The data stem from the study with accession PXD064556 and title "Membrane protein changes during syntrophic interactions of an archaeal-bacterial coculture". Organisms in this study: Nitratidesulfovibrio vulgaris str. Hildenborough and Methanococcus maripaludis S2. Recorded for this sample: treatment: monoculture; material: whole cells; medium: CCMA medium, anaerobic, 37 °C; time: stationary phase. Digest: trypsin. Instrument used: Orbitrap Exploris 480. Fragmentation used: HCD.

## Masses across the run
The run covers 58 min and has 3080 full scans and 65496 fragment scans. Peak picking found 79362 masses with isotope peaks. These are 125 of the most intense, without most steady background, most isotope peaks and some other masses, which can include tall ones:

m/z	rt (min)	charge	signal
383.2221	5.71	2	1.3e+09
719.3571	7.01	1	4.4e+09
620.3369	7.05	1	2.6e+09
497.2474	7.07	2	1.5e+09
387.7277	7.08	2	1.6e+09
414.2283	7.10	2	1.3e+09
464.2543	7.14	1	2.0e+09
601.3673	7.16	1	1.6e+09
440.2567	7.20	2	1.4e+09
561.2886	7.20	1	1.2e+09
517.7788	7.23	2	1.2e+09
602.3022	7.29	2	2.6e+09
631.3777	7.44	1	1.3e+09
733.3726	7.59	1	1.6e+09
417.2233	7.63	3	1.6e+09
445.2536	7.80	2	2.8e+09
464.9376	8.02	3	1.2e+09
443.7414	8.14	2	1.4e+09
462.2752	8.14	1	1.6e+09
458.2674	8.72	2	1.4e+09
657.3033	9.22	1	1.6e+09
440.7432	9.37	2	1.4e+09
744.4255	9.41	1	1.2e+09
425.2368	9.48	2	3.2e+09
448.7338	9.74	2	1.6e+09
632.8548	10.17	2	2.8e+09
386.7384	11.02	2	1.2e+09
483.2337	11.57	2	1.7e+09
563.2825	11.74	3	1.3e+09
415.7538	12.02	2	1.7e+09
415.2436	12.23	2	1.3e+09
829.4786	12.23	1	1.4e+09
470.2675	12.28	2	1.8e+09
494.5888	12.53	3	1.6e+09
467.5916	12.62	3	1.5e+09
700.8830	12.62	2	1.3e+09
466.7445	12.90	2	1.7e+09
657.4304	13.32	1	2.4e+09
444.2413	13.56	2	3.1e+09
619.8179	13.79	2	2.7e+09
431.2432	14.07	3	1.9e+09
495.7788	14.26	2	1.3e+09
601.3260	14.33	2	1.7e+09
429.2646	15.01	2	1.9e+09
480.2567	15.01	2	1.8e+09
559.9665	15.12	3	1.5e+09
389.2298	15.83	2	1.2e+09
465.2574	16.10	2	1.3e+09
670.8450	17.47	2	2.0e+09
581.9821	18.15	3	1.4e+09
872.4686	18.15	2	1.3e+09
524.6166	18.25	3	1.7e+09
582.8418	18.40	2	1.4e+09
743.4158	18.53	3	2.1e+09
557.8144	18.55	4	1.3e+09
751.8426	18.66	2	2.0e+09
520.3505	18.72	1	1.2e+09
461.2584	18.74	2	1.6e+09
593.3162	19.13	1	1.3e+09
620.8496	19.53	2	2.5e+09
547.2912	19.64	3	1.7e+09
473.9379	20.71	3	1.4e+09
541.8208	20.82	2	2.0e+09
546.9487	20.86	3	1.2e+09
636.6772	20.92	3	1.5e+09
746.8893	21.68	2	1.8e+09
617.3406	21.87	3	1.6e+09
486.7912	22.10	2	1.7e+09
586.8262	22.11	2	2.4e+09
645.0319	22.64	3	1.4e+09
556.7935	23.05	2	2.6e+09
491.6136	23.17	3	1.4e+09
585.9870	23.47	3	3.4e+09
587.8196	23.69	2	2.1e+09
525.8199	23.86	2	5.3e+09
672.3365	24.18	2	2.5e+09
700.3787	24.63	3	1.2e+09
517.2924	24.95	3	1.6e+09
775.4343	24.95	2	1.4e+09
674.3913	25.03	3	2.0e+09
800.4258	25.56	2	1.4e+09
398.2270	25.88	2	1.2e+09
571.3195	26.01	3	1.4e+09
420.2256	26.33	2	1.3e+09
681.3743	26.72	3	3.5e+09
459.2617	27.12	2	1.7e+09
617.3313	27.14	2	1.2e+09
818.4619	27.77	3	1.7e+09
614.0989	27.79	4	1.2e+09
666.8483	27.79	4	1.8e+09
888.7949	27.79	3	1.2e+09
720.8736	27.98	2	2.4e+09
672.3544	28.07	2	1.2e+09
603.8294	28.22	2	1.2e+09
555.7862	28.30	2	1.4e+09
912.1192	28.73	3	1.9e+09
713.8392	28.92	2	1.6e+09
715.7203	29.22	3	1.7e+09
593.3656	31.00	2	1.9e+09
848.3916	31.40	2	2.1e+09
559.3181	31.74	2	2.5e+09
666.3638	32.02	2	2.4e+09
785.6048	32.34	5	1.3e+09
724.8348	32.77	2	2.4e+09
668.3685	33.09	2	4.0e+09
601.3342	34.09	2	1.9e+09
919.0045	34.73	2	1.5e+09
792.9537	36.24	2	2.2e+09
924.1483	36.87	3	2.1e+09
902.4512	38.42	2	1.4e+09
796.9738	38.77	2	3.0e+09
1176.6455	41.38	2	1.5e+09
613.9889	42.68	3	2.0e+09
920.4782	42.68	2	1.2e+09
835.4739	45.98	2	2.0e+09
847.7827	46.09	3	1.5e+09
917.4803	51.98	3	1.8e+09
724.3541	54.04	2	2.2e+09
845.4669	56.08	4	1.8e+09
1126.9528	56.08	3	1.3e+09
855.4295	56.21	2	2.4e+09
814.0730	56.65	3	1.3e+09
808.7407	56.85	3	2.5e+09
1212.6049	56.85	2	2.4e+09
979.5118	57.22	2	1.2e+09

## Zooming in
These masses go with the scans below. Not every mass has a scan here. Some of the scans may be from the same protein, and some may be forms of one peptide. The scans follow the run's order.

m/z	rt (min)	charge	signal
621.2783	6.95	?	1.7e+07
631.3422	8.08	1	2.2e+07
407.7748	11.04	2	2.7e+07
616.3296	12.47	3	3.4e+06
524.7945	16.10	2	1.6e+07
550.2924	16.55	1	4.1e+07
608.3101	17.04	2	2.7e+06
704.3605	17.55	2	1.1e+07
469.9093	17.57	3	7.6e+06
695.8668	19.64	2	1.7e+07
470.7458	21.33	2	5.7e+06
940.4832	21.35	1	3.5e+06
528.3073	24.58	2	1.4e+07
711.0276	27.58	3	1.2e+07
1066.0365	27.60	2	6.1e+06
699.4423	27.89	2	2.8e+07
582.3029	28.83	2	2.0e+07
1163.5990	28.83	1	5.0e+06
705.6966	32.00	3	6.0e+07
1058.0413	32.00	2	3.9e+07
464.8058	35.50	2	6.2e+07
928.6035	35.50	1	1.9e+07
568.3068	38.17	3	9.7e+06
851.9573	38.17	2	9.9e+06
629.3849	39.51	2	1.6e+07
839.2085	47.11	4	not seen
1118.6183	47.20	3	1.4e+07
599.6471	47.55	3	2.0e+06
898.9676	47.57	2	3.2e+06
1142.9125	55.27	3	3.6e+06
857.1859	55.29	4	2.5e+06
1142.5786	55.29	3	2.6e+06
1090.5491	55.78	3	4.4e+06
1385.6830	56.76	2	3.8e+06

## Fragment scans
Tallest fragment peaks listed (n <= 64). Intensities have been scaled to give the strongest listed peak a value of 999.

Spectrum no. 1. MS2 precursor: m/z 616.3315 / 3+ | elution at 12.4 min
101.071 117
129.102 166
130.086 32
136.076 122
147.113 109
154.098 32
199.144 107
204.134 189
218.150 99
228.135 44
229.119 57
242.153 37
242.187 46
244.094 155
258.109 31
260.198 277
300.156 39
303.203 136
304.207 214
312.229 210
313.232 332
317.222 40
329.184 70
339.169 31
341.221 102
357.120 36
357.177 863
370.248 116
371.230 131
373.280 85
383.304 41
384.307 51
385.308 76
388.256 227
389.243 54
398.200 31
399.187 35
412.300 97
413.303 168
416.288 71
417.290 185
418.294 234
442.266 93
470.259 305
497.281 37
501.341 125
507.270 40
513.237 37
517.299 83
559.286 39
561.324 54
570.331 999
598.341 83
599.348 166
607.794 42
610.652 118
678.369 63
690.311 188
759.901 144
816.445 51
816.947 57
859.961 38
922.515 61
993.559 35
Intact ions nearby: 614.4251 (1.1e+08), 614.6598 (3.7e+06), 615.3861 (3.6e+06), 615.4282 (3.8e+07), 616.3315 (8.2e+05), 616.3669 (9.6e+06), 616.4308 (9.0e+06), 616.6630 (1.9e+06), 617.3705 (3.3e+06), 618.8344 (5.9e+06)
Interpretation: QSLYTDPRKPQSVEAK
Estimated probability: 90%
Not ruled out: -
Assigned peaks:
ion	m/z
a1	101.071
y1-H2O	129.102
y1-NH3	130.086
Y immonium	136.076
y1	147.113
y2	218.150
internal-VEA	300.156
b3	329.184
internal-DPRK	497.281
y10-H2O++	561.324
y10++	570.331
precursor-NH3+++	610.652
y12++	678.369
b6-H2O	690.311
y13++	759.901
y14++	816.445
y14++ 13C	816.947
y15++	859.961

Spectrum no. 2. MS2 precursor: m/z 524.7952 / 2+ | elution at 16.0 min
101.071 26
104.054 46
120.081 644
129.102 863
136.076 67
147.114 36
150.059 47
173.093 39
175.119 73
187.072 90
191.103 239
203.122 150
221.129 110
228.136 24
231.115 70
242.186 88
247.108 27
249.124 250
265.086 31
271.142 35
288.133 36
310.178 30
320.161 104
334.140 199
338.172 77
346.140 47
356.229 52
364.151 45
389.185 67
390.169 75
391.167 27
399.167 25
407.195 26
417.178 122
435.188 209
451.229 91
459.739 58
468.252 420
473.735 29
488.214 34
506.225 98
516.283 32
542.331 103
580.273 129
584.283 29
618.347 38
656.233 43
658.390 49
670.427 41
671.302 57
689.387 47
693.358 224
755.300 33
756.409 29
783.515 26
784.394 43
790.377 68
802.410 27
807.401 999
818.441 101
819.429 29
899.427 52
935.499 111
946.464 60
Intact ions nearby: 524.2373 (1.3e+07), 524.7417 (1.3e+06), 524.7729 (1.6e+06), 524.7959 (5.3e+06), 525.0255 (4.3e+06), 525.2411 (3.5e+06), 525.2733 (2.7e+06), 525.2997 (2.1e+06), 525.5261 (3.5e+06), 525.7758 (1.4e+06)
Interpretation: IKNLEFER
Estimated probability: 99%
Not ruled out: -
Assigned peaks:
ion	m/z
F immonium	120.081
y1	175.119
internal-NL	228.136
b2	242.186
b3	356.229
y3	451.229
y7-NH3++	459.739
y7++	468.252
precursor-NH3++	516.283
y4	580.273
y5	693.358
y6-NH3	790.377
y6	807.401
y7	935.499

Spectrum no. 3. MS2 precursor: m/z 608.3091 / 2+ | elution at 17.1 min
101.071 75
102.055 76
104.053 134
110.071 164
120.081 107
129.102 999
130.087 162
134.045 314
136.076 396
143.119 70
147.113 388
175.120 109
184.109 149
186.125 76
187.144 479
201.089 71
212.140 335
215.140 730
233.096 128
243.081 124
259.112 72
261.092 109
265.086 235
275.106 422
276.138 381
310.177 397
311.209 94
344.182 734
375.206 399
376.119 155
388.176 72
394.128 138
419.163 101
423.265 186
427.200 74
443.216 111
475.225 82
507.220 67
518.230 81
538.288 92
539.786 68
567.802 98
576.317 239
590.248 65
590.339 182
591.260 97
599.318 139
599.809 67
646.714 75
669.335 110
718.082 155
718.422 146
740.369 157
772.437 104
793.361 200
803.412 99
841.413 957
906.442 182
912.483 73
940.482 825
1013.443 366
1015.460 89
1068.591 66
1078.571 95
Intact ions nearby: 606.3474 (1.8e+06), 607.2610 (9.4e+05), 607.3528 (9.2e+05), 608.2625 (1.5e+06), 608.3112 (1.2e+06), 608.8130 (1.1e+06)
Interpretation: M(ox)KVTAMDIYK
Estimated probability: 99%
Not ruled out: -
Assigned peaks:
ion	m/z
M immonium	104.053
y1-H2O	129.102
y1-NH3	130.087
Y immonium	136.076
y1	147.113
b2-CH4SO	212.140
b2-NH3	259.112
b2	276.138
y2	310.177
b3-CH4SO	311.209
b3	375.206
b7-H2O++	388.176
internal-TAMD	419.163
y3	423.265
y4	538.288
y5	669.335
y6	740.369
b7	793.361
y7	841.413
b8	906.442
y8	940.482

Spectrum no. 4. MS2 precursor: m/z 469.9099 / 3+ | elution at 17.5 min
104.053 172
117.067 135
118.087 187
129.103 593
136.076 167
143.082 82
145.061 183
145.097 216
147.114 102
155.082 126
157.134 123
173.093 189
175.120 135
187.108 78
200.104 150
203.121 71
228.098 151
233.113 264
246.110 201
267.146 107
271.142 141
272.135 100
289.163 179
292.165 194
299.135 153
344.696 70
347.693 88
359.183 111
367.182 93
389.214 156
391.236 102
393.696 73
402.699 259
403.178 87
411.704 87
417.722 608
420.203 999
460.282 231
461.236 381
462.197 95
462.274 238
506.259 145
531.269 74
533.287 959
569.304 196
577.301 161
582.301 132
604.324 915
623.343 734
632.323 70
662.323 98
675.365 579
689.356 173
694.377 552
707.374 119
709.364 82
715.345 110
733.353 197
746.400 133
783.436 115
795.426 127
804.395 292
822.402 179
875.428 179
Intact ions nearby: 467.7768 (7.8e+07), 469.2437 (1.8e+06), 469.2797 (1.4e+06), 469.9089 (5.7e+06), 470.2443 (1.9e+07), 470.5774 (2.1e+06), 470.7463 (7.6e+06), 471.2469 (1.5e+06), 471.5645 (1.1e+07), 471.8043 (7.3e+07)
Interpretation: MKEATTAAALMNR
Estimated probability: 95%
Not ruled out: -
Assigned peaks:
ion	m/z
M immonium	104.053
y1	175.120
y4++	267.146
y2-NH3	272.135
y2	289.163
b7++	367.182
b8-H2O++	393.696
b8++	402.699
y3-NH3	403.178
y3	420.203
y4	533.287
y5	604.324
b6	662.323
y6	675.365
b7-H2O	715.345
b7	733.353
y7	746.400
b8	804.395
b9	875.428

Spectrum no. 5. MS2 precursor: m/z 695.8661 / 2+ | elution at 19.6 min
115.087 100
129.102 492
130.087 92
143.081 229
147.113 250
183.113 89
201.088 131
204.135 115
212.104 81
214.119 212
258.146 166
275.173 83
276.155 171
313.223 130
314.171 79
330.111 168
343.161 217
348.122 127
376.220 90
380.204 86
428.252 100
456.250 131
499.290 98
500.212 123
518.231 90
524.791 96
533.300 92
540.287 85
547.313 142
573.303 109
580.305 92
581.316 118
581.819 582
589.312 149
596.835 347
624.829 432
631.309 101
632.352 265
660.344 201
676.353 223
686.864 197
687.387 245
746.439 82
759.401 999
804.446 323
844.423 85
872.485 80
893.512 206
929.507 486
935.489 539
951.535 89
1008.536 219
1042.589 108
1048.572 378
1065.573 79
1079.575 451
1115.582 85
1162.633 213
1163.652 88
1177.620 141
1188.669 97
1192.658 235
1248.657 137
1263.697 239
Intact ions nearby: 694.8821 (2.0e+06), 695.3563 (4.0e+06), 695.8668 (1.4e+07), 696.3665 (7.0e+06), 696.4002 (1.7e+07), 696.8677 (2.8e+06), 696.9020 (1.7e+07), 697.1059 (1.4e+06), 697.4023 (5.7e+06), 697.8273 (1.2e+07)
Interpretation: AAAELMKETGIEK
Estimated probability: 99%
Not ruled out: -
Assigned peaks:
ion	m/z
a2	115.087
y1-H2O	129.102
y1-NH3	130.087
b2	143.081
y1	147.113
b3	214.119
y2-H2O	258.146
y2	276.155
internal-AEL	314.171
b4	343.161
y4-H2O	428.252
b5	456.250
y9++	524.791
y5	547.313
y10-H2O++	580.305
y10++	589.312
y11++	624.829
y12++	660.344
y6	676.353
precursor-H2O++	686.864
y7	804.446
b8	844.423
y8	935.489
y9	1048.572
b11	1115.582
y10	1177.620
y11	1248.657
Probable co-eluting peptide: KAIADFKELTAGK, charge 2, m/z 696.40; its peaks: y2 204.135, y3 275.173, b3 313.223, y4 376.220, b5 499.290, y7 746.439, y8 893.512, y9 1008.536, y10 1079.575, b11 1188.669, y11 1192.658, y12 1263.697

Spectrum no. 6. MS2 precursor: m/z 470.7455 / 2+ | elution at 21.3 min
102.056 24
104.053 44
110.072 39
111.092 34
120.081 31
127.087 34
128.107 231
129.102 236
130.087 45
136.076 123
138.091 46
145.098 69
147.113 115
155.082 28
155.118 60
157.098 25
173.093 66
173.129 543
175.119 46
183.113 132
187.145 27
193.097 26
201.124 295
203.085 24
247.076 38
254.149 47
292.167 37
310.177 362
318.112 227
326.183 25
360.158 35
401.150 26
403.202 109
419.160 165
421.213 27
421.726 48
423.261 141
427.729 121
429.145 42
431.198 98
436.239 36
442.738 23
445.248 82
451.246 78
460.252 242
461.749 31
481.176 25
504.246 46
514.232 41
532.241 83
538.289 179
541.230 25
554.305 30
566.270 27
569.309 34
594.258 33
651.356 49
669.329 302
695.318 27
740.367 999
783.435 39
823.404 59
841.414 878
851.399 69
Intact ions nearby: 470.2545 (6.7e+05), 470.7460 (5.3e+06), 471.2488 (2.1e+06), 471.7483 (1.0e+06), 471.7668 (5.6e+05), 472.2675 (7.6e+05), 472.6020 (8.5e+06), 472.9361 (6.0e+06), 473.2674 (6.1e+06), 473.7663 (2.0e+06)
Relative to scan 3, this peptide measures about 275.13 Da lighter. Shared peaks include that scan's y1, y2, y3, y4, y5, y6 and y7.
Interpretation: VTAMDIYK
Estimated probability: 99%
Not ruled out: -
Assigned peaks:
ion	m/z
M immonium	104.053
y1-H2O	129.102
y1-NH3	130.087
Y immonium	136.076
internal-TA-CO	145.098
y1	147.113
internal-TA-H2O	155.082
internal-TA	173.093
a2	173.129
b2-H2O	183.113
b2	201.124
internal-AM	203.085
internal-MD	247.076
b3-H2O	254.149
y2-H2O	292.167
y2	310.177
internal-AMD	318.112
internal-MDI	360.158
b4	403.202
internal-TAMD	419.160
y7++	421.213
y3	423.261
internal-AMDI	431.198
y4	538.289
y5	669.329
y6	740.367
y7-H2O	823.404
y7	841.414

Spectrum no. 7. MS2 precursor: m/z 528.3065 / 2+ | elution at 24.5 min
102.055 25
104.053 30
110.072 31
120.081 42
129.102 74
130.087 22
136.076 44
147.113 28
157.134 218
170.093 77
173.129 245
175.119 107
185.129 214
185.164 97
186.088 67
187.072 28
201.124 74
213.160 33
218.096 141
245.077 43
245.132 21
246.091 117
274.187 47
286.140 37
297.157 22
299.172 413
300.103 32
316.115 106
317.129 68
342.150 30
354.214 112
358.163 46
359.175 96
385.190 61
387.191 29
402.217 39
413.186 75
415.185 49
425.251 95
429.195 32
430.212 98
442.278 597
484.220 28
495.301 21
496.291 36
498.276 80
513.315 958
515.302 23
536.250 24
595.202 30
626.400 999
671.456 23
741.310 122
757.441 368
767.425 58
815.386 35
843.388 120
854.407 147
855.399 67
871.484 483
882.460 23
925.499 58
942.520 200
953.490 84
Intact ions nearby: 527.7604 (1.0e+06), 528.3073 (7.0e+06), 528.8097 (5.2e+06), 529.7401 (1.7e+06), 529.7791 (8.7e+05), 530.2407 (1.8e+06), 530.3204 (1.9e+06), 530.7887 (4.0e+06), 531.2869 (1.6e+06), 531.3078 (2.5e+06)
Interpretation: LANMLAPAVR
Estimated probability: 99%
Not ruled out: -
Assigned peaks:
ion	m/z
M immonium	104.053
a2	157.134
y1	175.119
b2	185.129
internal-AN	186.088
internal-NM-CO	218.096
internal-ML	245.132
internal-NM	246.091
y2	274.187
b3	299.172
internal-ANM	317.129
internal-NML	359.175
a4	402.217
b4-NH3	413.186
y4-NH3	425.251
b4	430.212
y4	442.278
y5-NH3	496.291
y5	513.315
y6	626.400
y7	757.441
y8	871.484
y9-NH3	925.499
y9	942.520

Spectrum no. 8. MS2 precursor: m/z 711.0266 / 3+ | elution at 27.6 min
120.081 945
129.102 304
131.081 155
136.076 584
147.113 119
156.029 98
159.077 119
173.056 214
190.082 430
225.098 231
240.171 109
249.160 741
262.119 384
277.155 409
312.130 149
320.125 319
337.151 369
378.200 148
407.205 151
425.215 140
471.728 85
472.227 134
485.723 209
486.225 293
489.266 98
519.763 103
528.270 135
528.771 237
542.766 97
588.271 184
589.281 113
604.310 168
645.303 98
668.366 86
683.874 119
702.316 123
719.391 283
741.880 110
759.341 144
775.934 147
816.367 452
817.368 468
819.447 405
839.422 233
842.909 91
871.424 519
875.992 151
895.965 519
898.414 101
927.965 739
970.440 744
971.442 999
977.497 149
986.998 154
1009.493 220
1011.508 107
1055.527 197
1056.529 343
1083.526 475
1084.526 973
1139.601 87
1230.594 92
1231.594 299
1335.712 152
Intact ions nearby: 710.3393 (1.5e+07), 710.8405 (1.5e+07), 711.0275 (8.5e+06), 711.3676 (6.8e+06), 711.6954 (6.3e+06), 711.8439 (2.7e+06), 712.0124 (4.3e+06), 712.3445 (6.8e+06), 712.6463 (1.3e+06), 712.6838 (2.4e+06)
Interpretation: IYLGSDM(ox)PVKIEYEVSGSK
Estimated probability: 99%
Not ruled out: -
Assigned peaks:
ion	m/z
y1-H2O	129.102
Y immonium	136.076
y1	147.113
a2	249.160
b2	277.155
y4	378.200
y6-NH3	589.281
y12++	668.366
y13++	741.880
y16-CH4SO++	839.422
y15++	842.909
y16++	871.424
y17-CH4SO++	895.965
y8	898.414
y17++	927.965
y18-CH4SO++	977.497
y18++	1009.493
y9	1011.508
y10	1139.601
y12	1335.712

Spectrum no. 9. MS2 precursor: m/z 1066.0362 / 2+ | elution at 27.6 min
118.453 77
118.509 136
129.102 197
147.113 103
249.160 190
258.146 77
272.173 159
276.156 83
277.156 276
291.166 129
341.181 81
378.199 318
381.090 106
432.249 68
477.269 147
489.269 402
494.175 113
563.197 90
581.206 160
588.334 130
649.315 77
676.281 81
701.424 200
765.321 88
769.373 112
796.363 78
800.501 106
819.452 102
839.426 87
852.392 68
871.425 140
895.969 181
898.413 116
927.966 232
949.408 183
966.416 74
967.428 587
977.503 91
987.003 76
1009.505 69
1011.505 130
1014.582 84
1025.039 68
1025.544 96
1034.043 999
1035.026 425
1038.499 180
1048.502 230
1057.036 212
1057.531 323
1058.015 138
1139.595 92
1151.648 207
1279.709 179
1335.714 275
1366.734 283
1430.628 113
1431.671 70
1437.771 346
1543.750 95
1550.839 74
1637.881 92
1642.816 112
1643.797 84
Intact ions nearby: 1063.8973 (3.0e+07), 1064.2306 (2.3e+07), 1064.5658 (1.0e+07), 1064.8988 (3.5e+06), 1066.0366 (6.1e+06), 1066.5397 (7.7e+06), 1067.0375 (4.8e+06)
The same neutral mass as scan 8, at another charge and at about the same time. Shared peaks include scan 8's y4, y8, y9, y10, y12, y16++, y17++ and y18++.
Interpretation: IYLGSDM(ox)PVKIEYEVSGSK
Estimated probability: 99%
Not ruled out: -
Assigned peaks:
ion	m/z
y1-H2O	129.102
y1	147.113
a2	249.160
internal-LGS	258.146
b2	277.156
y3	291.166
y4	378.199
y5	477.269
b6	649.315
y7	769.373
b7	796.363
y16-CH4SO++	839.426
y16++	871.425
y17-CH4SO++	895.969
y8	898.413
y17++	927.966
y18++	1009.505
y9	1011.505
precursor-CH4SO++	1034.043
precursor-H2O++	1057.036
precursor-NH3++	1057.531
y10	1139.595
y12	1335.714

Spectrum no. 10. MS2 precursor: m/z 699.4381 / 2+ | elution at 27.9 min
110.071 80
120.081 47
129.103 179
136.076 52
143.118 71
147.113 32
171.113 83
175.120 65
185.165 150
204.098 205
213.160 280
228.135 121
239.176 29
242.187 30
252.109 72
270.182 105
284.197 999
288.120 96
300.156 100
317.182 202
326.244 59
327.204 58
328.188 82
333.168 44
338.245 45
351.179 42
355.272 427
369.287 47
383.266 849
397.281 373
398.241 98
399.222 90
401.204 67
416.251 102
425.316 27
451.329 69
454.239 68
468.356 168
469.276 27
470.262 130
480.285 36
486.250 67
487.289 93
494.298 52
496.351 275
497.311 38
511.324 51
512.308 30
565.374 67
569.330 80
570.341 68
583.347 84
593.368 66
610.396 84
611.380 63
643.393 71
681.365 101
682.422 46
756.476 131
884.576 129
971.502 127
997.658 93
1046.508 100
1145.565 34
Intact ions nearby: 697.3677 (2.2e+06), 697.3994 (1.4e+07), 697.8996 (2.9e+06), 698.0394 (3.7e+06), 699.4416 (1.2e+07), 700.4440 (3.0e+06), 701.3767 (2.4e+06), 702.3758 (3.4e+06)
Interpretation: TGEILKLNAVALR
Estimated probability: 90%
Not ruled out: -
Assigned peaks:
ion	m/z
y1	175.120
b3	288.120
b4	401.204
y6	643.393
y7	756.476
y8	884.576
y9	997.658

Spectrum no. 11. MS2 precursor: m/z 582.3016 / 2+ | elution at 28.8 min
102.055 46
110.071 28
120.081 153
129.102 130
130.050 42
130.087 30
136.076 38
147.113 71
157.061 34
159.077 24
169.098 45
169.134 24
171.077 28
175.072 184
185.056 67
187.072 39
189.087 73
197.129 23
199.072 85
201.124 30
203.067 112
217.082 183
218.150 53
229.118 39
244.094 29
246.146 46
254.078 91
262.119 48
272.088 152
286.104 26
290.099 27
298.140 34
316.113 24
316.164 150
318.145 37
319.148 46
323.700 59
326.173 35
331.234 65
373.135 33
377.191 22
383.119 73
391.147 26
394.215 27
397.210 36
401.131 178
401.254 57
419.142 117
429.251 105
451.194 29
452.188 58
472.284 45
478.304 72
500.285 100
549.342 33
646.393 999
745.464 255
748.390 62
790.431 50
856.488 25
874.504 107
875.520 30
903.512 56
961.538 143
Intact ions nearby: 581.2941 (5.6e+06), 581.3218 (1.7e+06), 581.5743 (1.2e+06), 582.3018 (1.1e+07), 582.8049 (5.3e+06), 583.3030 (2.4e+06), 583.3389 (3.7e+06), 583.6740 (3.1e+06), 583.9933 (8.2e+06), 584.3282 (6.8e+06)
Interpretation: DSSEVPAFLAK
Estimated probability: 99%
Not ruled out: -
Assigned peaks:
ion	m/z
E immonium	102.055
F immonium	120.081
y1-H2O	129.102
y1-NH3	130.087
y1	147.113
internal-PA	169.098
internal-VP-CO	169.134
a2	175.072
b2-H2O	185.056
internal-SE-CO	189.087
internal-VP	197.129
internal-SE-H2O	199.072
y2-NH3	201.124
b2	203.067
internal-SE	217.082
y2	218.150
internal-EV	229.118
b3-H2O	272.088
b3	290.099
internal-PAF	316.164
y6++	323.700
internal-EVP	326.173
y3	331.234
a4	391.147
internal-EVPA	397.210
b4-H2O	401.131
b4	419.142
internal-PAFL	429.251
y4	478.304
internal-PAFLA	500.285
y5	549.342
y6	646.393
y7	745.464
y8-H2O	856.488
y8	874.504
y9	961.538

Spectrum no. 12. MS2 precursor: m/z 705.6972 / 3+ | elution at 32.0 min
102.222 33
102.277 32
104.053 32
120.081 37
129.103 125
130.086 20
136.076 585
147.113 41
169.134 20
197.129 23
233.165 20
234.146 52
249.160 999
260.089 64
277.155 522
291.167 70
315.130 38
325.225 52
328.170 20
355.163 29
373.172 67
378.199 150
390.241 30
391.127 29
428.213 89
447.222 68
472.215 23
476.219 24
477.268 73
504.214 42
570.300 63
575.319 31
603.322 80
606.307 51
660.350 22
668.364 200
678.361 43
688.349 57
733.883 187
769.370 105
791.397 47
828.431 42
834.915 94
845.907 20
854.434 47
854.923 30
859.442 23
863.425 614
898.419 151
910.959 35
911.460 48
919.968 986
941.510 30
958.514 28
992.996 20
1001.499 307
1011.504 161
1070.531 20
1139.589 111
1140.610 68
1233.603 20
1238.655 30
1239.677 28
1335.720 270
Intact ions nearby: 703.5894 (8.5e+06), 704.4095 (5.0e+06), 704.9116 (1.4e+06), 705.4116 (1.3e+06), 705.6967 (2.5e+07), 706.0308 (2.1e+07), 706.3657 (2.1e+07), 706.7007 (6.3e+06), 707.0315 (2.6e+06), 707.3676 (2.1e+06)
Relative to scan 9, this peptide measures about 15.99 Da lighter. The peaks in common include scan 9's y3, y4, y5, y7, y8, y9, y10 and y12. Moved by the same mass, divided by the ion's charge: that scan's y16++ to 863.425, y17++ to 919.968, y18++ to 1001.499.
Interpretation: IYLGSDMPVKIEYEVSGSK
Estimated probability: 99%
Not ruled out: -
Assigned peaks:
ion	m/z
M immonium	104.053
y1-H2O	129.103
y1-NH3	130.086
Y immonium	136.076
y1	147.113
internal-PV-CO	169.134
internal-PV	197.129
y2	234.146
a2	249.160
internal-GSD	260.089
b2	277.155
y3	291.167
internal-PVK	325.225
internal-MPV	328.170
internal-LGSD	373.172
y4	378.199
b3	390.241
internal-GSDM	391.127
y5	477.268
y10++	570.300
y6	606.307
y12++	668.364
y13++	733.883
y7	769.370
y14++	791.397
y15++	834.915
y16++	863.425
y8	898.419
y17-H2O++	910.959
y17-NH3++	911.460
y17++	919.968
y18++	1001.499
y9	1011.504
y10	1139.589
y12	1335.720

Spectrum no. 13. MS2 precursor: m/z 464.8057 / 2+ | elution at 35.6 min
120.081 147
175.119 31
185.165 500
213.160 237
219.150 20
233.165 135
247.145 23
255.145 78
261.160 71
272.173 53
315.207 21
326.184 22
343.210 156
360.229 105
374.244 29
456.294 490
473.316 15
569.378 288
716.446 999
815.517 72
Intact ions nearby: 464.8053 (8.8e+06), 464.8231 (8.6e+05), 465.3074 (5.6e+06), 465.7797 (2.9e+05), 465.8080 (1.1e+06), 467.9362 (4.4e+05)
Interpretation: LVFLLAPR
Estimated probability: 99%
Not ruled out: -
Assigned peaks:
ion	m/z
F immonium	120.081
y1	175.119
a2	185.165
b2	213.160
internal-VF-CO	219.150
internal-FL-CO	233.165
internal-VF	247.145
y2-NH3	255.145
internal-FL	261.160
y2	272.173
y3-NH3	326.184
y3	343.210
b3	360.229
internal-FLL	374.244
y4	456.294
b4	473.316
y5	569.378
y6	716.446
y7	815.517

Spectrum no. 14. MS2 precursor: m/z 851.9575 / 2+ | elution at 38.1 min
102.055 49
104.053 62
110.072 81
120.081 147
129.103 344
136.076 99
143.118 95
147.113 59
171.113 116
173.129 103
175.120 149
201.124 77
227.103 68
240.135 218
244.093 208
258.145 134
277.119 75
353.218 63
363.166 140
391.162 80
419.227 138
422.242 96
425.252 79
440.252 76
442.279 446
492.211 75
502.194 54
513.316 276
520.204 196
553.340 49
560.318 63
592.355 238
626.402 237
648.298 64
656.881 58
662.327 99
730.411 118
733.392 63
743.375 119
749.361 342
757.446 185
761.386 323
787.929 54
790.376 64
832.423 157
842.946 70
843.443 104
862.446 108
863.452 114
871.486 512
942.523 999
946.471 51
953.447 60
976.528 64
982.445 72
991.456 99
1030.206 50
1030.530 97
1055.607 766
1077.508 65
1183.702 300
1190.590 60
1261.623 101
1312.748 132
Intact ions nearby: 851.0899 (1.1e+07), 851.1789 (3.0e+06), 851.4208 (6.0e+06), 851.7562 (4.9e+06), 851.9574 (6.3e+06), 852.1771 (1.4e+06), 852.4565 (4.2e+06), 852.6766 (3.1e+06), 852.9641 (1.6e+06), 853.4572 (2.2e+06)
Against scan 7, the neutral mass is about 647.30 Da heavier. Recurring here: scan 7's y1, y4, y5, y6, y7, y8 and y9. Shifted by that mass: scan 7's b2 to 832.423 (b8 here), b3 to 946.471 (b9 here), b4 to 1077.508 (b10 here).
Interpretation: GADFEKLANMLAPAVR
Estimated probability: 99%
Not ruled out: -
Assigned peaks:
ion	m/z
E immonium	102.055
M immonium	104.053
F immonium	120.081
internal-AV-CO	143.118
internal-AV	171.113
y1	175.120
internal-APA	240.135
b3	244.093
internal-EK	258.145
internal-FE	277.119
internal-LAPA	353.218
a4	363.166
b4	391.162
y4-NH3	425.252
y4	442.279
a5	492.211
b5-H2O	502.194
y5	513.316
b5	520.204
y11++	592.355
y6	626.402
b6	648.298
y12++	656.881
y13++	730.411
a7	733.392
b7-H2O	743.375
y7	757.446
b7	761.386
y14++	787.929
b8	832.423
precursor-H2O++	842.946
precursor-NH3++	843.443
y8	871.486
y9	942.523
b9	946.471
y10	1055.607
b10	1077.508
y11	1183.702
b11	1190.590
b12	1261.623
y12	1312.748

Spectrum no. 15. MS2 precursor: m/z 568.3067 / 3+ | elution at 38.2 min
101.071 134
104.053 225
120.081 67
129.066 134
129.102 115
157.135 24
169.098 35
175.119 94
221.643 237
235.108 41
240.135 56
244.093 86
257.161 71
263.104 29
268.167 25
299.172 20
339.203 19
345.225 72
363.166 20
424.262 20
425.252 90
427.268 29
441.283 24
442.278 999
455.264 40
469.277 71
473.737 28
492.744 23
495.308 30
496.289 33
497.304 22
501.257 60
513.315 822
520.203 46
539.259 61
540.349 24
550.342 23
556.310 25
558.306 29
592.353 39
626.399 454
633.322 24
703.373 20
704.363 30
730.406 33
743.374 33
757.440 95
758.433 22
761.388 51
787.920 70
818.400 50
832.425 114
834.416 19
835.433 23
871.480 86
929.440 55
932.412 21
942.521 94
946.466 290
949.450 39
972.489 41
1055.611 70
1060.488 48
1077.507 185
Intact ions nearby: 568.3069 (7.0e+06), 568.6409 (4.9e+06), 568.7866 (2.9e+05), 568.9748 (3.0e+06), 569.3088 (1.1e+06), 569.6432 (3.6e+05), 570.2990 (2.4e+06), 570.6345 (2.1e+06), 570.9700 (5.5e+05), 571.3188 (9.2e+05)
Same neutral mass as scan 14, at another charge and at about the same time. Shared peaks include that scan's y6, y7, y8, y9, y10, y11++, y13++ and y14++.
Interpretation: GADFEKLANMLAPAVR
Estimated probability: 99%
Not ruled out: -
Assigned peaks:
ion	m/z
a2	101.071
M immonium	104.053
F immonium	120.081
b2	129.066
internal-AP	169.098
y1	175.119
y4++	221.643
internal-DF-CO	235.108
internal-APA	240.135
b3	244.093
y5++	257.161
internal-DF	263.104
internal-PAV	268.167
internal-LAN	299.172
internal-APAV	339.203
y3	345.225
y4-NH3	425.252
internal-KLAN	427.268
y4	442.278
b9++	473.737
y5-NH3	496.289
y5	513.315
b5	520.203
b10++	539.259
y11++	592.353
y6	626.399
y13++	730.406
b7-H2O	743.374
y7	757.440
b7	761.388
y14++	787.920
b8	832.425
y8	871.480
b9-NH3	929.440
y9	942.521
b9	946.466
y10	1055.611
b10-NH3	1060.488
b10	1077.507

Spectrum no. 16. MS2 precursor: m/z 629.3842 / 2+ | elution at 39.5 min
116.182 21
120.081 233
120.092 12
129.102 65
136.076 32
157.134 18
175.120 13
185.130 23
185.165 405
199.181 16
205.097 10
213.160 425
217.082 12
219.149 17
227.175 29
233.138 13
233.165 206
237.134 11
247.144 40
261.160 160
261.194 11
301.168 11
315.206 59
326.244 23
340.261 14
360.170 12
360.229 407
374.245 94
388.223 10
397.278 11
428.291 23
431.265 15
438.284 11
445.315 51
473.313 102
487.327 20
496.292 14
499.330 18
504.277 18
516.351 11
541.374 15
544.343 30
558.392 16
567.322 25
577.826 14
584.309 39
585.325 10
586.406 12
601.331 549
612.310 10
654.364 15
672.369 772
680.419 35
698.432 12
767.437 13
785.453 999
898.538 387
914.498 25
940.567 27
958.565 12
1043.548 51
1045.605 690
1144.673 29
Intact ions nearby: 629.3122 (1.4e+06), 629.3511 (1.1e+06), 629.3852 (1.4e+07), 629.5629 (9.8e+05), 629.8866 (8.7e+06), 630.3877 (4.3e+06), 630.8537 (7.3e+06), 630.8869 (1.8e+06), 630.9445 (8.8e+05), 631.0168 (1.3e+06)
Relative to scan 13, this peptide measures about 329.16 Da heavier. Recurring here: scan 13's b2, b3 and b4. Moved by the same mass: that scan's y1 to 504.277 (y4 here), y2 to 601.331 (y5 here), y3 to 672.369 (y6 here), y4 to 785.453 (y7 here), y5 to 898.538 (y8 here).
Interpretation: LVFLLAPRIES
Estimated probability: 99%
Not ruled out: -
Assigned peaks:
ion	m/z
F immonium	120.081
internal-LA-CO	157.134
internal-LA	185.130
a2	185.165
internal-LL-CO	199.181
b2	213.160
y2-H2O	217.082
internal-VF-CO	219.149
internal-LL	227.175
internal-FL-CO	233.165
internal-VF	247.144
internal-FL	261.160
y5++	301.168
b3	360.229
internal-FLL	374.245
internal-LAPR	438.284
a4	445.315
b4	473.313
internal-PRIE	496.292
y4	504.277
y5-NH3	584.309
y5	601.331
y6-H2O	654.364
y6	672.369
y7-H2O	767.437
y7	785.453
y8	898.538
y9	1045.605
y10	1144.673

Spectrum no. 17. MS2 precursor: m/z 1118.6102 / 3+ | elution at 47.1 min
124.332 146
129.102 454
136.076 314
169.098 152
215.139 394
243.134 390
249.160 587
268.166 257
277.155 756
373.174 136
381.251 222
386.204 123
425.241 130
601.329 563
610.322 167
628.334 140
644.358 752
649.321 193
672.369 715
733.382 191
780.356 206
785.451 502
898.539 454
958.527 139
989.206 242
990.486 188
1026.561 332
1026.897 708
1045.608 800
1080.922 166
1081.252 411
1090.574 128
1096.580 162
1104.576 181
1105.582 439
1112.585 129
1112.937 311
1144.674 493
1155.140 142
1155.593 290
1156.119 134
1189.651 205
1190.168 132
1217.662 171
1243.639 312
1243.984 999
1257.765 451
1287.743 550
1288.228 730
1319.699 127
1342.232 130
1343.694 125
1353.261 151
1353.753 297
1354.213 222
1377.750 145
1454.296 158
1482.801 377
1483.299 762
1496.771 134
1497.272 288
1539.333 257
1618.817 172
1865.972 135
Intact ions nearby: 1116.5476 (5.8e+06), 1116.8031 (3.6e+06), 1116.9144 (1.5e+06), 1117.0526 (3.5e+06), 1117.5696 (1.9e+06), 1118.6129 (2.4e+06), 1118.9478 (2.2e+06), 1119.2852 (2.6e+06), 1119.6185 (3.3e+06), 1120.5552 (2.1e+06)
Compared with scan 12, the neutral mass is about 1238.74 Da heavier. The peaks in common include that scan's b2. Moved by the same mass, divided by the ion's charge: that scan's y10++ to 1189.651 (y21++ here), y12++ to 1287.743 (y23++ here), y13++ to 1353.261 (y24++ here), y15++ to 1454.296 (y26++ here), y16++ to 1482.801 (y27++ here).
Interpretation: IYLGSDMPVKIEYEVSGSKLVFLLAPRIES
Estimated probability: 99%
Not ruled out: -
Assigned peaks:
ion	m/z
Y immonium	136.076
internal-AP	169.098
internal-IE-CO	215.139
internal-IE	243.134
a2	249.160
b2	277.155
internal-LGSD	373.174
y5	601.329
b6	649.321
y6	672.369
b7	780.356
y7	785.451
y8	898.539
y28+++	1026.561
y28+++ 13C	1026.897
y9	1045.608
b20-H2O++	1096.580
b10	1104.576
b20++	1105.582
precursor-H2O+++	1112.585
precursor-NH3+++	1112.937
y10	1144.674
y21++	1189.651
b11	1217.662
y11	1257.765
y23++	1287.743
y24++	1353.261
y24++ 13C	1353.753
y26++	1454.296
y27++	1482.801
y27++ 13C	1483.299
y28++	1539.333

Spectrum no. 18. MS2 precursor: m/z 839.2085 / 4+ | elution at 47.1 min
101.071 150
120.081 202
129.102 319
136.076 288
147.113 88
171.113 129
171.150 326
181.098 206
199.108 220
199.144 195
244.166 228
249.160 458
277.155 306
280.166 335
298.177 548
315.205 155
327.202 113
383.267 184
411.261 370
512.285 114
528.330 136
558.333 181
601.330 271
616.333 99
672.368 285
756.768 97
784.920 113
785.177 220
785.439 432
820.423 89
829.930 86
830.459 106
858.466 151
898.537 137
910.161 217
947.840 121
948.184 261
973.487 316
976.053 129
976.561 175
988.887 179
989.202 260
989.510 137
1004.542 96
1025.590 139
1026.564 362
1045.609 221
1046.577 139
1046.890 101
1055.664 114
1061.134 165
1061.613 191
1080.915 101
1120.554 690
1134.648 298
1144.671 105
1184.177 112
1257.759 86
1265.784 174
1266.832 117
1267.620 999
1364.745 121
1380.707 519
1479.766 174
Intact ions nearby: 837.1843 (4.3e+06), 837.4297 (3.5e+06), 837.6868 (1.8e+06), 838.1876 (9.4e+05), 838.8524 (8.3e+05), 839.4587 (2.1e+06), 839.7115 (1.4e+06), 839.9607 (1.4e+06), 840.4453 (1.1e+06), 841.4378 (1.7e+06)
The same neutral mass as scan 17, at another charge and at about the same time. Shared peaks include scan 17's b2, y5, y6, y8, y9, y10, y11 and y28+++.
Interpretation: IYLGSDMPVKIEYEVSGSKLVFLLAPRIES
Estimated probability: 90%
Not ruled out: -
Assigned peaks:
ion	m/z
F immonium	120.081
Y immonium	136.076
a2	249.160
b2	277.155
y5	601.330
y6	672.368
y8	898.537
y28+++	1026.564
y9	1045.609
y29+++	1080.915
y10	1144.671
y11	1257.759

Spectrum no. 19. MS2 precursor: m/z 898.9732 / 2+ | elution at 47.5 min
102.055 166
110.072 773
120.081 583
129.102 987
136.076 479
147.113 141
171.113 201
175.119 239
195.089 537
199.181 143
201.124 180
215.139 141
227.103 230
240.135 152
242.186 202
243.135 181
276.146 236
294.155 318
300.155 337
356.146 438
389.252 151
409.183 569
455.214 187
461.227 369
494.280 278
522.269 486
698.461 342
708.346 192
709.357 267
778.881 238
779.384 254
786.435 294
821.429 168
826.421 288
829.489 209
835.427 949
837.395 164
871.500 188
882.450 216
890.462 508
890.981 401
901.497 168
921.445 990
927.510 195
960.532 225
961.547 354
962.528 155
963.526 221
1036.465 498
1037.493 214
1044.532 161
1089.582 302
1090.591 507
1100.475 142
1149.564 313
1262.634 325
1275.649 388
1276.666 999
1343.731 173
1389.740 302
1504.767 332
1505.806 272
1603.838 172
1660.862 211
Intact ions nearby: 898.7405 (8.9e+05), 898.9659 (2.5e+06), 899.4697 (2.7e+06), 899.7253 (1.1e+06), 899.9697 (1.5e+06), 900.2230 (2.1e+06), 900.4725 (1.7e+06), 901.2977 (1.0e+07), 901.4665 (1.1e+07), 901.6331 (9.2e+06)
Interpretation: HGVDIWEMMPVLTLR
Estimated probability: 90%
Not ruled out: -
Assigned peaks:
ion	m/z
E immonium	102.055
H immonium	110.072
y1	175.119
b2	195.089
b3-H2O	276.146
b3	294.155
y3	389.252
b4	409.183
b5	522.269
y6	698.461
b6	708.346
y14-H2O++	821.429
y7	829.489
b7	837.395
precursor-NH3++	890.462
y8	960.532
y9	1089.582
y10	1275.649

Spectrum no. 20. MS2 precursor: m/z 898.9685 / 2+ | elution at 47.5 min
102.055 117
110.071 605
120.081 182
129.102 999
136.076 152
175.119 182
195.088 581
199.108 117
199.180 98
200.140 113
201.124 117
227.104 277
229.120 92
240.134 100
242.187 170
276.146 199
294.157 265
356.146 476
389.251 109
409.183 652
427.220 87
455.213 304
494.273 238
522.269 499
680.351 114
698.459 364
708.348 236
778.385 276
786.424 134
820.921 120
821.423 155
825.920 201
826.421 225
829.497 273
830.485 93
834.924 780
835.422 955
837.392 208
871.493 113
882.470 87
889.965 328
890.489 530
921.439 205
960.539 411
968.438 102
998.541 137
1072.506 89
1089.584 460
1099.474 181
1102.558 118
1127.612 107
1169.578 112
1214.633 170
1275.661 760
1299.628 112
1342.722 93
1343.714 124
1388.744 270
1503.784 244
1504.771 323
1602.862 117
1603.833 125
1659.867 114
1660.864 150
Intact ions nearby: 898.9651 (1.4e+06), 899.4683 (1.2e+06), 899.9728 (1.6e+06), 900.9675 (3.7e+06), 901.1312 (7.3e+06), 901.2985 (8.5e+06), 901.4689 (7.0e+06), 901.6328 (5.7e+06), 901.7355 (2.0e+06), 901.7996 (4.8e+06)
Same precursor as scan 19 and at about the same time. Recurring here: that scan's b7, y1, y3, y6, y7, y8, y9 and y10.
Interpretation: HGVDIWEMMPVLTLR
Estimated probability: 99%
Not ruled out: -
Assigned peaks:
ion	m/z
E immonium	102.055
H immonium	110.071
y1	175.119
b2	195.088
internal-DI-CO	201.124
internal-DI	229.120
b3-H2O	276.146
b3	294.157
y3	389.251
b4	409.183
a5	494.273
b5	522.269
a6	680.351
y6	698.459
b6	708.348
y14-H2O++	821.423
y7	829.497
b7	837.392
precursor-H2O++	889.965
y8	960.539
b8	968.438
y9	1089.584
b9	1099.474
y10	1275.661
y11	1388.744
y12	1503.784
y14	1659.867
y14 13C	1660.864

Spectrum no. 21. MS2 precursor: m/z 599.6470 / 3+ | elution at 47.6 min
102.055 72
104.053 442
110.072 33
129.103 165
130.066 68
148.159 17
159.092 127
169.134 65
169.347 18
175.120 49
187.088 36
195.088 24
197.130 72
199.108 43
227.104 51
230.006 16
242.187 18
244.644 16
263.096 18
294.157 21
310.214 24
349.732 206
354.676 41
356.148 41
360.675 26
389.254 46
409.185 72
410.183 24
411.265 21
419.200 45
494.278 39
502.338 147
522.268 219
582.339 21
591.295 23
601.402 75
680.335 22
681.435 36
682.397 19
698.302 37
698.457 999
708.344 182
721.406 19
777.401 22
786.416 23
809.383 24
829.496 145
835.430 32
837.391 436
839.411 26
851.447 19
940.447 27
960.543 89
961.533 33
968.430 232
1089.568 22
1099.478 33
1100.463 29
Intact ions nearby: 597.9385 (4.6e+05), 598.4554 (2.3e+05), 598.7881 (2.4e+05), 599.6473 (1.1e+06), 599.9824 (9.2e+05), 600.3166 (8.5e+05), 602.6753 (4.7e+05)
Same neutral mass as scan 20, at another charge and at about the same time. The peaks in common include scan 20's b8, b9, y1, y3, y6, y7, y8 and y9.
Interpretation: HGVDIWEMMPVLTLR
Estimated probability: 99%
Not ruled out: -
Assigned peaks:
ion	m/z
E immonium	102.055
M immonium	104.053
H immonium	110.072
W immonium	159.092
internal-PV-CO	169.134
y1	175.120
b2	195.088
internal-PV	197.130
b3	294.157
internal-PVL	310.214
y6++	349.732
b6++	354.676
y3	389.254
b4	409.185
b7++	419.200
y4	502.338
b5	522.268
y5	601.402
y6-NH3	681.435
y6	698.457
b6	708.344
y7	829.496
b7	837.391
y8	960.543
b8	968.430
y9	1089.568
b9	1099.478

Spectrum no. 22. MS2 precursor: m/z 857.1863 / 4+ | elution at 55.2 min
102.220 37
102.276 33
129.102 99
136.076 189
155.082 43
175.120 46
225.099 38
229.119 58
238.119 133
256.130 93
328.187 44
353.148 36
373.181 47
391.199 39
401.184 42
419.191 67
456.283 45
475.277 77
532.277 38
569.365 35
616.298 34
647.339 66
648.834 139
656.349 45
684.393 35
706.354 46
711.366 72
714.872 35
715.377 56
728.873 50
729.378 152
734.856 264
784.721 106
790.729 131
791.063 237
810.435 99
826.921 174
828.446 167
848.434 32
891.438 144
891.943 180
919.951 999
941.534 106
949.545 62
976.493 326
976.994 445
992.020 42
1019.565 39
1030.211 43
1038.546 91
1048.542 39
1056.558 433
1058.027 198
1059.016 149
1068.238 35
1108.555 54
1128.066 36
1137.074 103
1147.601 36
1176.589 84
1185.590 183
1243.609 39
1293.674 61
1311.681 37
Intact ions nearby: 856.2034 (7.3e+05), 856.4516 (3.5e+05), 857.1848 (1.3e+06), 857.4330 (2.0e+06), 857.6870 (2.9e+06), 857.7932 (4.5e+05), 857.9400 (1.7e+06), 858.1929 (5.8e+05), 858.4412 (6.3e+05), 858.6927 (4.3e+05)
Interpretation: ESGVKDIVLDPGTYIGEAIGDTMDNFIMIRR
Estimated probability: 99%
Not ruled out: -
Assigned peaks:
ion	m/z
Y immonium	136.076
internal-PG	155.082
y1	175.120
internal-DI	229.119
internal-PGT-H2O	238.119
internal-PGT	256.130
internal-DIV	328.187
internal-PGTY	419.191
internal-VKDI	456.283
y7++	475.277
internal-PGTYI	532.277
b6	616.298
b13-H2O++	647.339
y10++	648.834
b13++	656.349
y11++	706.354
b7-H2O	711.366
b14-H2O++	728.873
b7	729.378
y12++	734.856
y21+++	790.729
y21+++ 13C	791.063
b8-H2O	810.435
y14++	826.921
b8	828.446
y15++	891.438
y15++ 13C	891.943
y16++	919.951
b9	941.534
y7	949.545
y17++	976.493
y17++ 13C	976.994
b10-H2O	1038.546
b10	1056.558
y18++	1058.027
y19++	1108.555
y20-H2O++	1128.066
y20++	1137.074
y21-H2O++	1176.589
y21++	1185.590
b13-H2O	1293.674
b13	1311.681

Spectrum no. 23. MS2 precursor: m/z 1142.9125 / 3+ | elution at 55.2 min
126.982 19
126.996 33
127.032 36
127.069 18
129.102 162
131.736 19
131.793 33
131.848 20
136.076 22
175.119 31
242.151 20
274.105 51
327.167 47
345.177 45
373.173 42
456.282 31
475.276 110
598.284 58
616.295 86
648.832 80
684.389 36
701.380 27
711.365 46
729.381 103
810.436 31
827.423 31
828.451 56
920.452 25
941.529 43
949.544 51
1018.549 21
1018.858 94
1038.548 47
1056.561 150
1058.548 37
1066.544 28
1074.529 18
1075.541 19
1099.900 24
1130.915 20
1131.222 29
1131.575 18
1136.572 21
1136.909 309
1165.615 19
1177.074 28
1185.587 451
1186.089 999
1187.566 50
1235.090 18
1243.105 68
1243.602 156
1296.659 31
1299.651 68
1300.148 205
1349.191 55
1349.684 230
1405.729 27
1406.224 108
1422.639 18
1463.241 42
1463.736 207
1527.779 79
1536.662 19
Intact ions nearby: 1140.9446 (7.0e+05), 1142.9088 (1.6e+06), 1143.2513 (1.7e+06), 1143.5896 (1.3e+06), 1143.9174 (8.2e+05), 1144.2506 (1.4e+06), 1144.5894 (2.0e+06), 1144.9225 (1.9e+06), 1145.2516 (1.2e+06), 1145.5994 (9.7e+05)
Interpretation: ESGVKDIVLDPGTYIGEAIGDTMDNFIMIRR at M+1
Estimated probability: 90%
Not ruled out: -
Assigned peaks:
ion	m/z
Y immonium	136.076
y1	175.119
internal-AIG	242.151
b3	274.105
a4	345.177
b4	373.173
internal-VKDI	456.282
y7++	475.276
b6-H2O	598.284
b6	616.295
y10++	648.832
b7-H2O	711.365
b7	729.381
b8-H2O	810.436
b8	828.451
b9	941.529
y7	949.544
b10-H2O	1038.548
b10	1056.561
precursor-H2O+++	1136.572
precursor-NH3+++	1136.909
y21-NH3++	1177.074
y21++	1185.587
y21++ 13C	1186.089
y22++	1243.105
y22++ 13C	1243.602
y10	1296.659
y23++	1299.651
y23++ 13C	1300.148
y25++	1405.729
y25++ 13C	1406.224
y26++	1463.241
y26++ 13C	1463.736

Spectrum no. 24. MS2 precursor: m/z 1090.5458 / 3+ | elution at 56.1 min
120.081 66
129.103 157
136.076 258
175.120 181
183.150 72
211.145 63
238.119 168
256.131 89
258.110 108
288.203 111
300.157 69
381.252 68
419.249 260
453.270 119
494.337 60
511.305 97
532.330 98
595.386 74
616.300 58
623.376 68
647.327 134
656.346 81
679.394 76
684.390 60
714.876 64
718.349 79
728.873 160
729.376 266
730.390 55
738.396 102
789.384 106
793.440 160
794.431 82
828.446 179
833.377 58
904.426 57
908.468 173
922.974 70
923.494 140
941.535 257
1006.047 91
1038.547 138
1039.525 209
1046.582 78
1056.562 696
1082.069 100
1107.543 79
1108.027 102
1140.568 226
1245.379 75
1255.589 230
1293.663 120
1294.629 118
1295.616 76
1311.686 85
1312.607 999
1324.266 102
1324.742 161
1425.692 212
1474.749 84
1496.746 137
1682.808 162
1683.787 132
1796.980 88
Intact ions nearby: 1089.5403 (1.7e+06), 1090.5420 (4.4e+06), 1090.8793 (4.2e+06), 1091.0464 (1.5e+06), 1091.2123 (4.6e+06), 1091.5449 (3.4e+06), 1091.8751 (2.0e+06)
Relative to scan 22, this peptide measures about 156.10 Da lighter. Recurring here: that scan's b6, b7, b8, b9, b10, b13, b13++ and y1. Shifted by that mass, divided by the ion's charge: that scan's y7 to 793.440 (y6 here), y21++ to 1107.543 (y20++ here).
Interpretation: ESGVKDIVLDPGTYIGEAIGDTMDNFIMIR
Estimated probability: 99%
Not ruled out: -
Assigned peaks:
ion	m/z
F immonium	120.081
Y immonium	136.076
y1	175.120
internal-PGT-H2O	238.119
internal-PGT	256.131
internal-GEA	258.110
y2	288.203
internal-IGE	300.157
y3	419.249
y4	532.330
b6	616.300
b13++	656.346
y5	679.394
b14-H2O++	728.873
b7	729.376
y6	793.440
b15++	794.431
b8	828.446
y15-NH3++	833.377
y7	908.468
b18++	922.974
b9	941.535
b10-H2O	1038.547
y8	1039.525
b10	1056.562
y20++	1107.543
y9	1140.568
y10	1255.589
b13-H2O	1293.663
b13	1311.686
y11	1312.607
y12	1425.692
b14	1474.749
y13	1496.746
y15	1682.808

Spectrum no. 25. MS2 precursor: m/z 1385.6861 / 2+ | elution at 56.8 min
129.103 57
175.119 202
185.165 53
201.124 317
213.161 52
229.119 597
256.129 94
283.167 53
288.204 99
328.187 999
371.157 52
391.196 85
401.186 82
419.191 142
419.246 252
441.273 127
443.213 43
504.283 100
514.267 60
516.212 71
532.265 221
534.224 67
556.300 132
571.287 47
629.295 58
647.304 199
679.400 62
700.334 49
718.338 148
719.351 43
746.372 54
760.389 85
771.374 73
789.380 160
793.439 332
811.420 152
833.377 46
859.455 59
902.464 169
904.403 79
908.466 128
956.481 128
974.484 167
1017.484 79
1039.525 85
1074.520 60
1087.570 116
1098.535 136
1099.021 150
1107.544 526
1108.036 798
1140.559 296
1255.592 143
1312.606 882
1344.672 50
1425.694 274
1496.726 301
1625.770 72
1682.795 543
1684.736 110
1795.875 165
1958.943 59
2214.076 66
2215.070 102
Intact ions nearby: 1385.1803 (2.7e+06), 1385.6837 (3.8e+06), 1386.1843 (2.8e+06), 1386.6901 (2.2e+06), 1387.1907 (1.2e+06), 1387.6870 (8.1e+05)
Interpretation: DIVLDPGTYIGEAIGDTMDNFIMIR at M+1
Estimated probability: 99%
Not ruled out: -
Assigned peaks:
ion	m/z
y1	175.119
internal-IV-CO	185.165
a2	201.124
internal-IV	213.161
b2	229.119
internal-PGT	256.129
y2	288.204
b3	328.187
internal-DPGT	371.157
internal-PGTY	419.191
y3	419.246
b4	441.273
b5	556.300
y5	679.400
y6	793.439
b8	811.420
y7	908.466
b9-H2O	956.481
b9	974.484
b10	1087.570
y20-H2O++	1098.535
y20-NH3++	1099.021
y20++	1107.544
y9	1140.559
y10	1255.592
y11	1312.606
b13	1344.672
y12	1425.694
y13	1496.726
y14	1625.770
y15	1682.795
y16	1795.875
y17	1958.943
y20	2214.076
y20 13C	2215.070

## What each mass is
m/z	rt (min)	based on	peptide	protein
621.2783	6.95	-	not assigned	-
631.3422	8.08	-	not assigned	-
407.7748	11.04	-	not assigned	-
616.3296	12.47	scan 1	QSLYTDPRKPQSVEAK	cdh
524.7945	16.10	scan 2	IKNLEFER	cdh
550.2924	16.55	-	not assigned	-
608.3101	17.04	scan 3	M(ox)KVTAMDIYK	cdh
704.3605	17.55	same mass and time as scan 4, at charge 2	MKEATTAAALMNR	cdh
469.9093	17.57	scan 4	MKEATTAAALMNR	cdh
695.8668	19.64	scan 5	AAAELMKETGIEK	cdh
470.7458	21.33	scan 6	VTAMDIYK	cdh
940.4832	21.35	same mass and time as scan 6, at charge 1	VTAMDIYK	cdh
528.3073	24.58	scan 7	LANMLAPAVR	cdh
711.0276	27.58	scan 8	IYLGSDM(ox)PVKIEYEVSGSK	pcn
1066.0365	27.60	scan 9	IYLGSDM(ox)PVKIEYEVSGSK	pcn
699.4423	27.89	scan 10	TGEILKLNAVALR	cdh
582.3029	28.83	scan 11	DSSEVPAFLAK	cdh
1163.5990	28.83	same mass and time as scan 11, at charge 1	DSSEVPAFLAK	cdh
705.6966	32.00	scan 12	IYLGSDMPVKIEYEVSGSK	pcn
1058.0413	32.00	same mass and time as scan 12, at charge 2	IYLGSDMPVKIEYEVSGSK	pcn
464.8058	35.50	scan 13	LVFLLAPR	pcn
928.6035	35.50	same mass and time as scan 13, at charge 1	LVFLLAPR	pcn
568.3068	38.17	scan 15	GADFEKLANMLAPAVR	cdh
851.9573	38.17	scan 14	GADFEKLANMLAPAVR	cdh
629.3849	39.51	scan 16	LVFLLAPRIES	pcn
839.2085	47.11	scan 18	IYLGSDMPVKIEYEVSGSKLVFLLAPRIES	pcn
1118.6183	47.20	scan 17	IYLGSDMPVKIEYEVSGSKLVFLLAPRIES	pcn
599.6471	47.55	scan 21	HGVDIWEMMPVLTLR	cdh
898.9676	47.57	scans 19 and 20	HGVDIWEMMPVLTLR	cdh
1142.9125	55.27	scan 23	ESGVKDIVLDPGTYIGEAIGDTMDNFIMIRR at M+1	cdh
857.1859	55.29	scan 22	ESGVKDIVLDPGTYIGEAIGDTMDNFIMIRR	cdh
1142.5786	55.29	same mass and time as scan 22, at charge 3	ESGVKDIVLDPGTYIGEAIGDTMDNFIMIRR	cdh
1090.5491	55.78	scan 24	ESGVKDIVLDPGTYIGEAIGDTMDNFIMIR	cdh
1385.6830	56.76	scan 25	DIVLDPGTYIGEAIGDTMDNFIMIR at M+1	cdh

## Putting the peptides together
- Scans 1, 2, 3, 4, 5, 6, 7, 10, 11, 14, 15, 19, 20, 21, 22, 23, 24 and 25: 14 peptides of Acetyl-CoA decarbonylase/synthase complex subunit gamma (cdh, Q6LYL1). These scans cover residues 1-10, 47-62, 114-134, 223-253, 287-299, 307-337, 399-411 and 445-455 of its 457 residues.
- Scans 8, 9, 12, 13, 16, 17 and 18: 4 peptides of DNA polymerase sliding clamp (pcn, Q6LWJ8). These scans cover residues 221-250 of its 250 residues.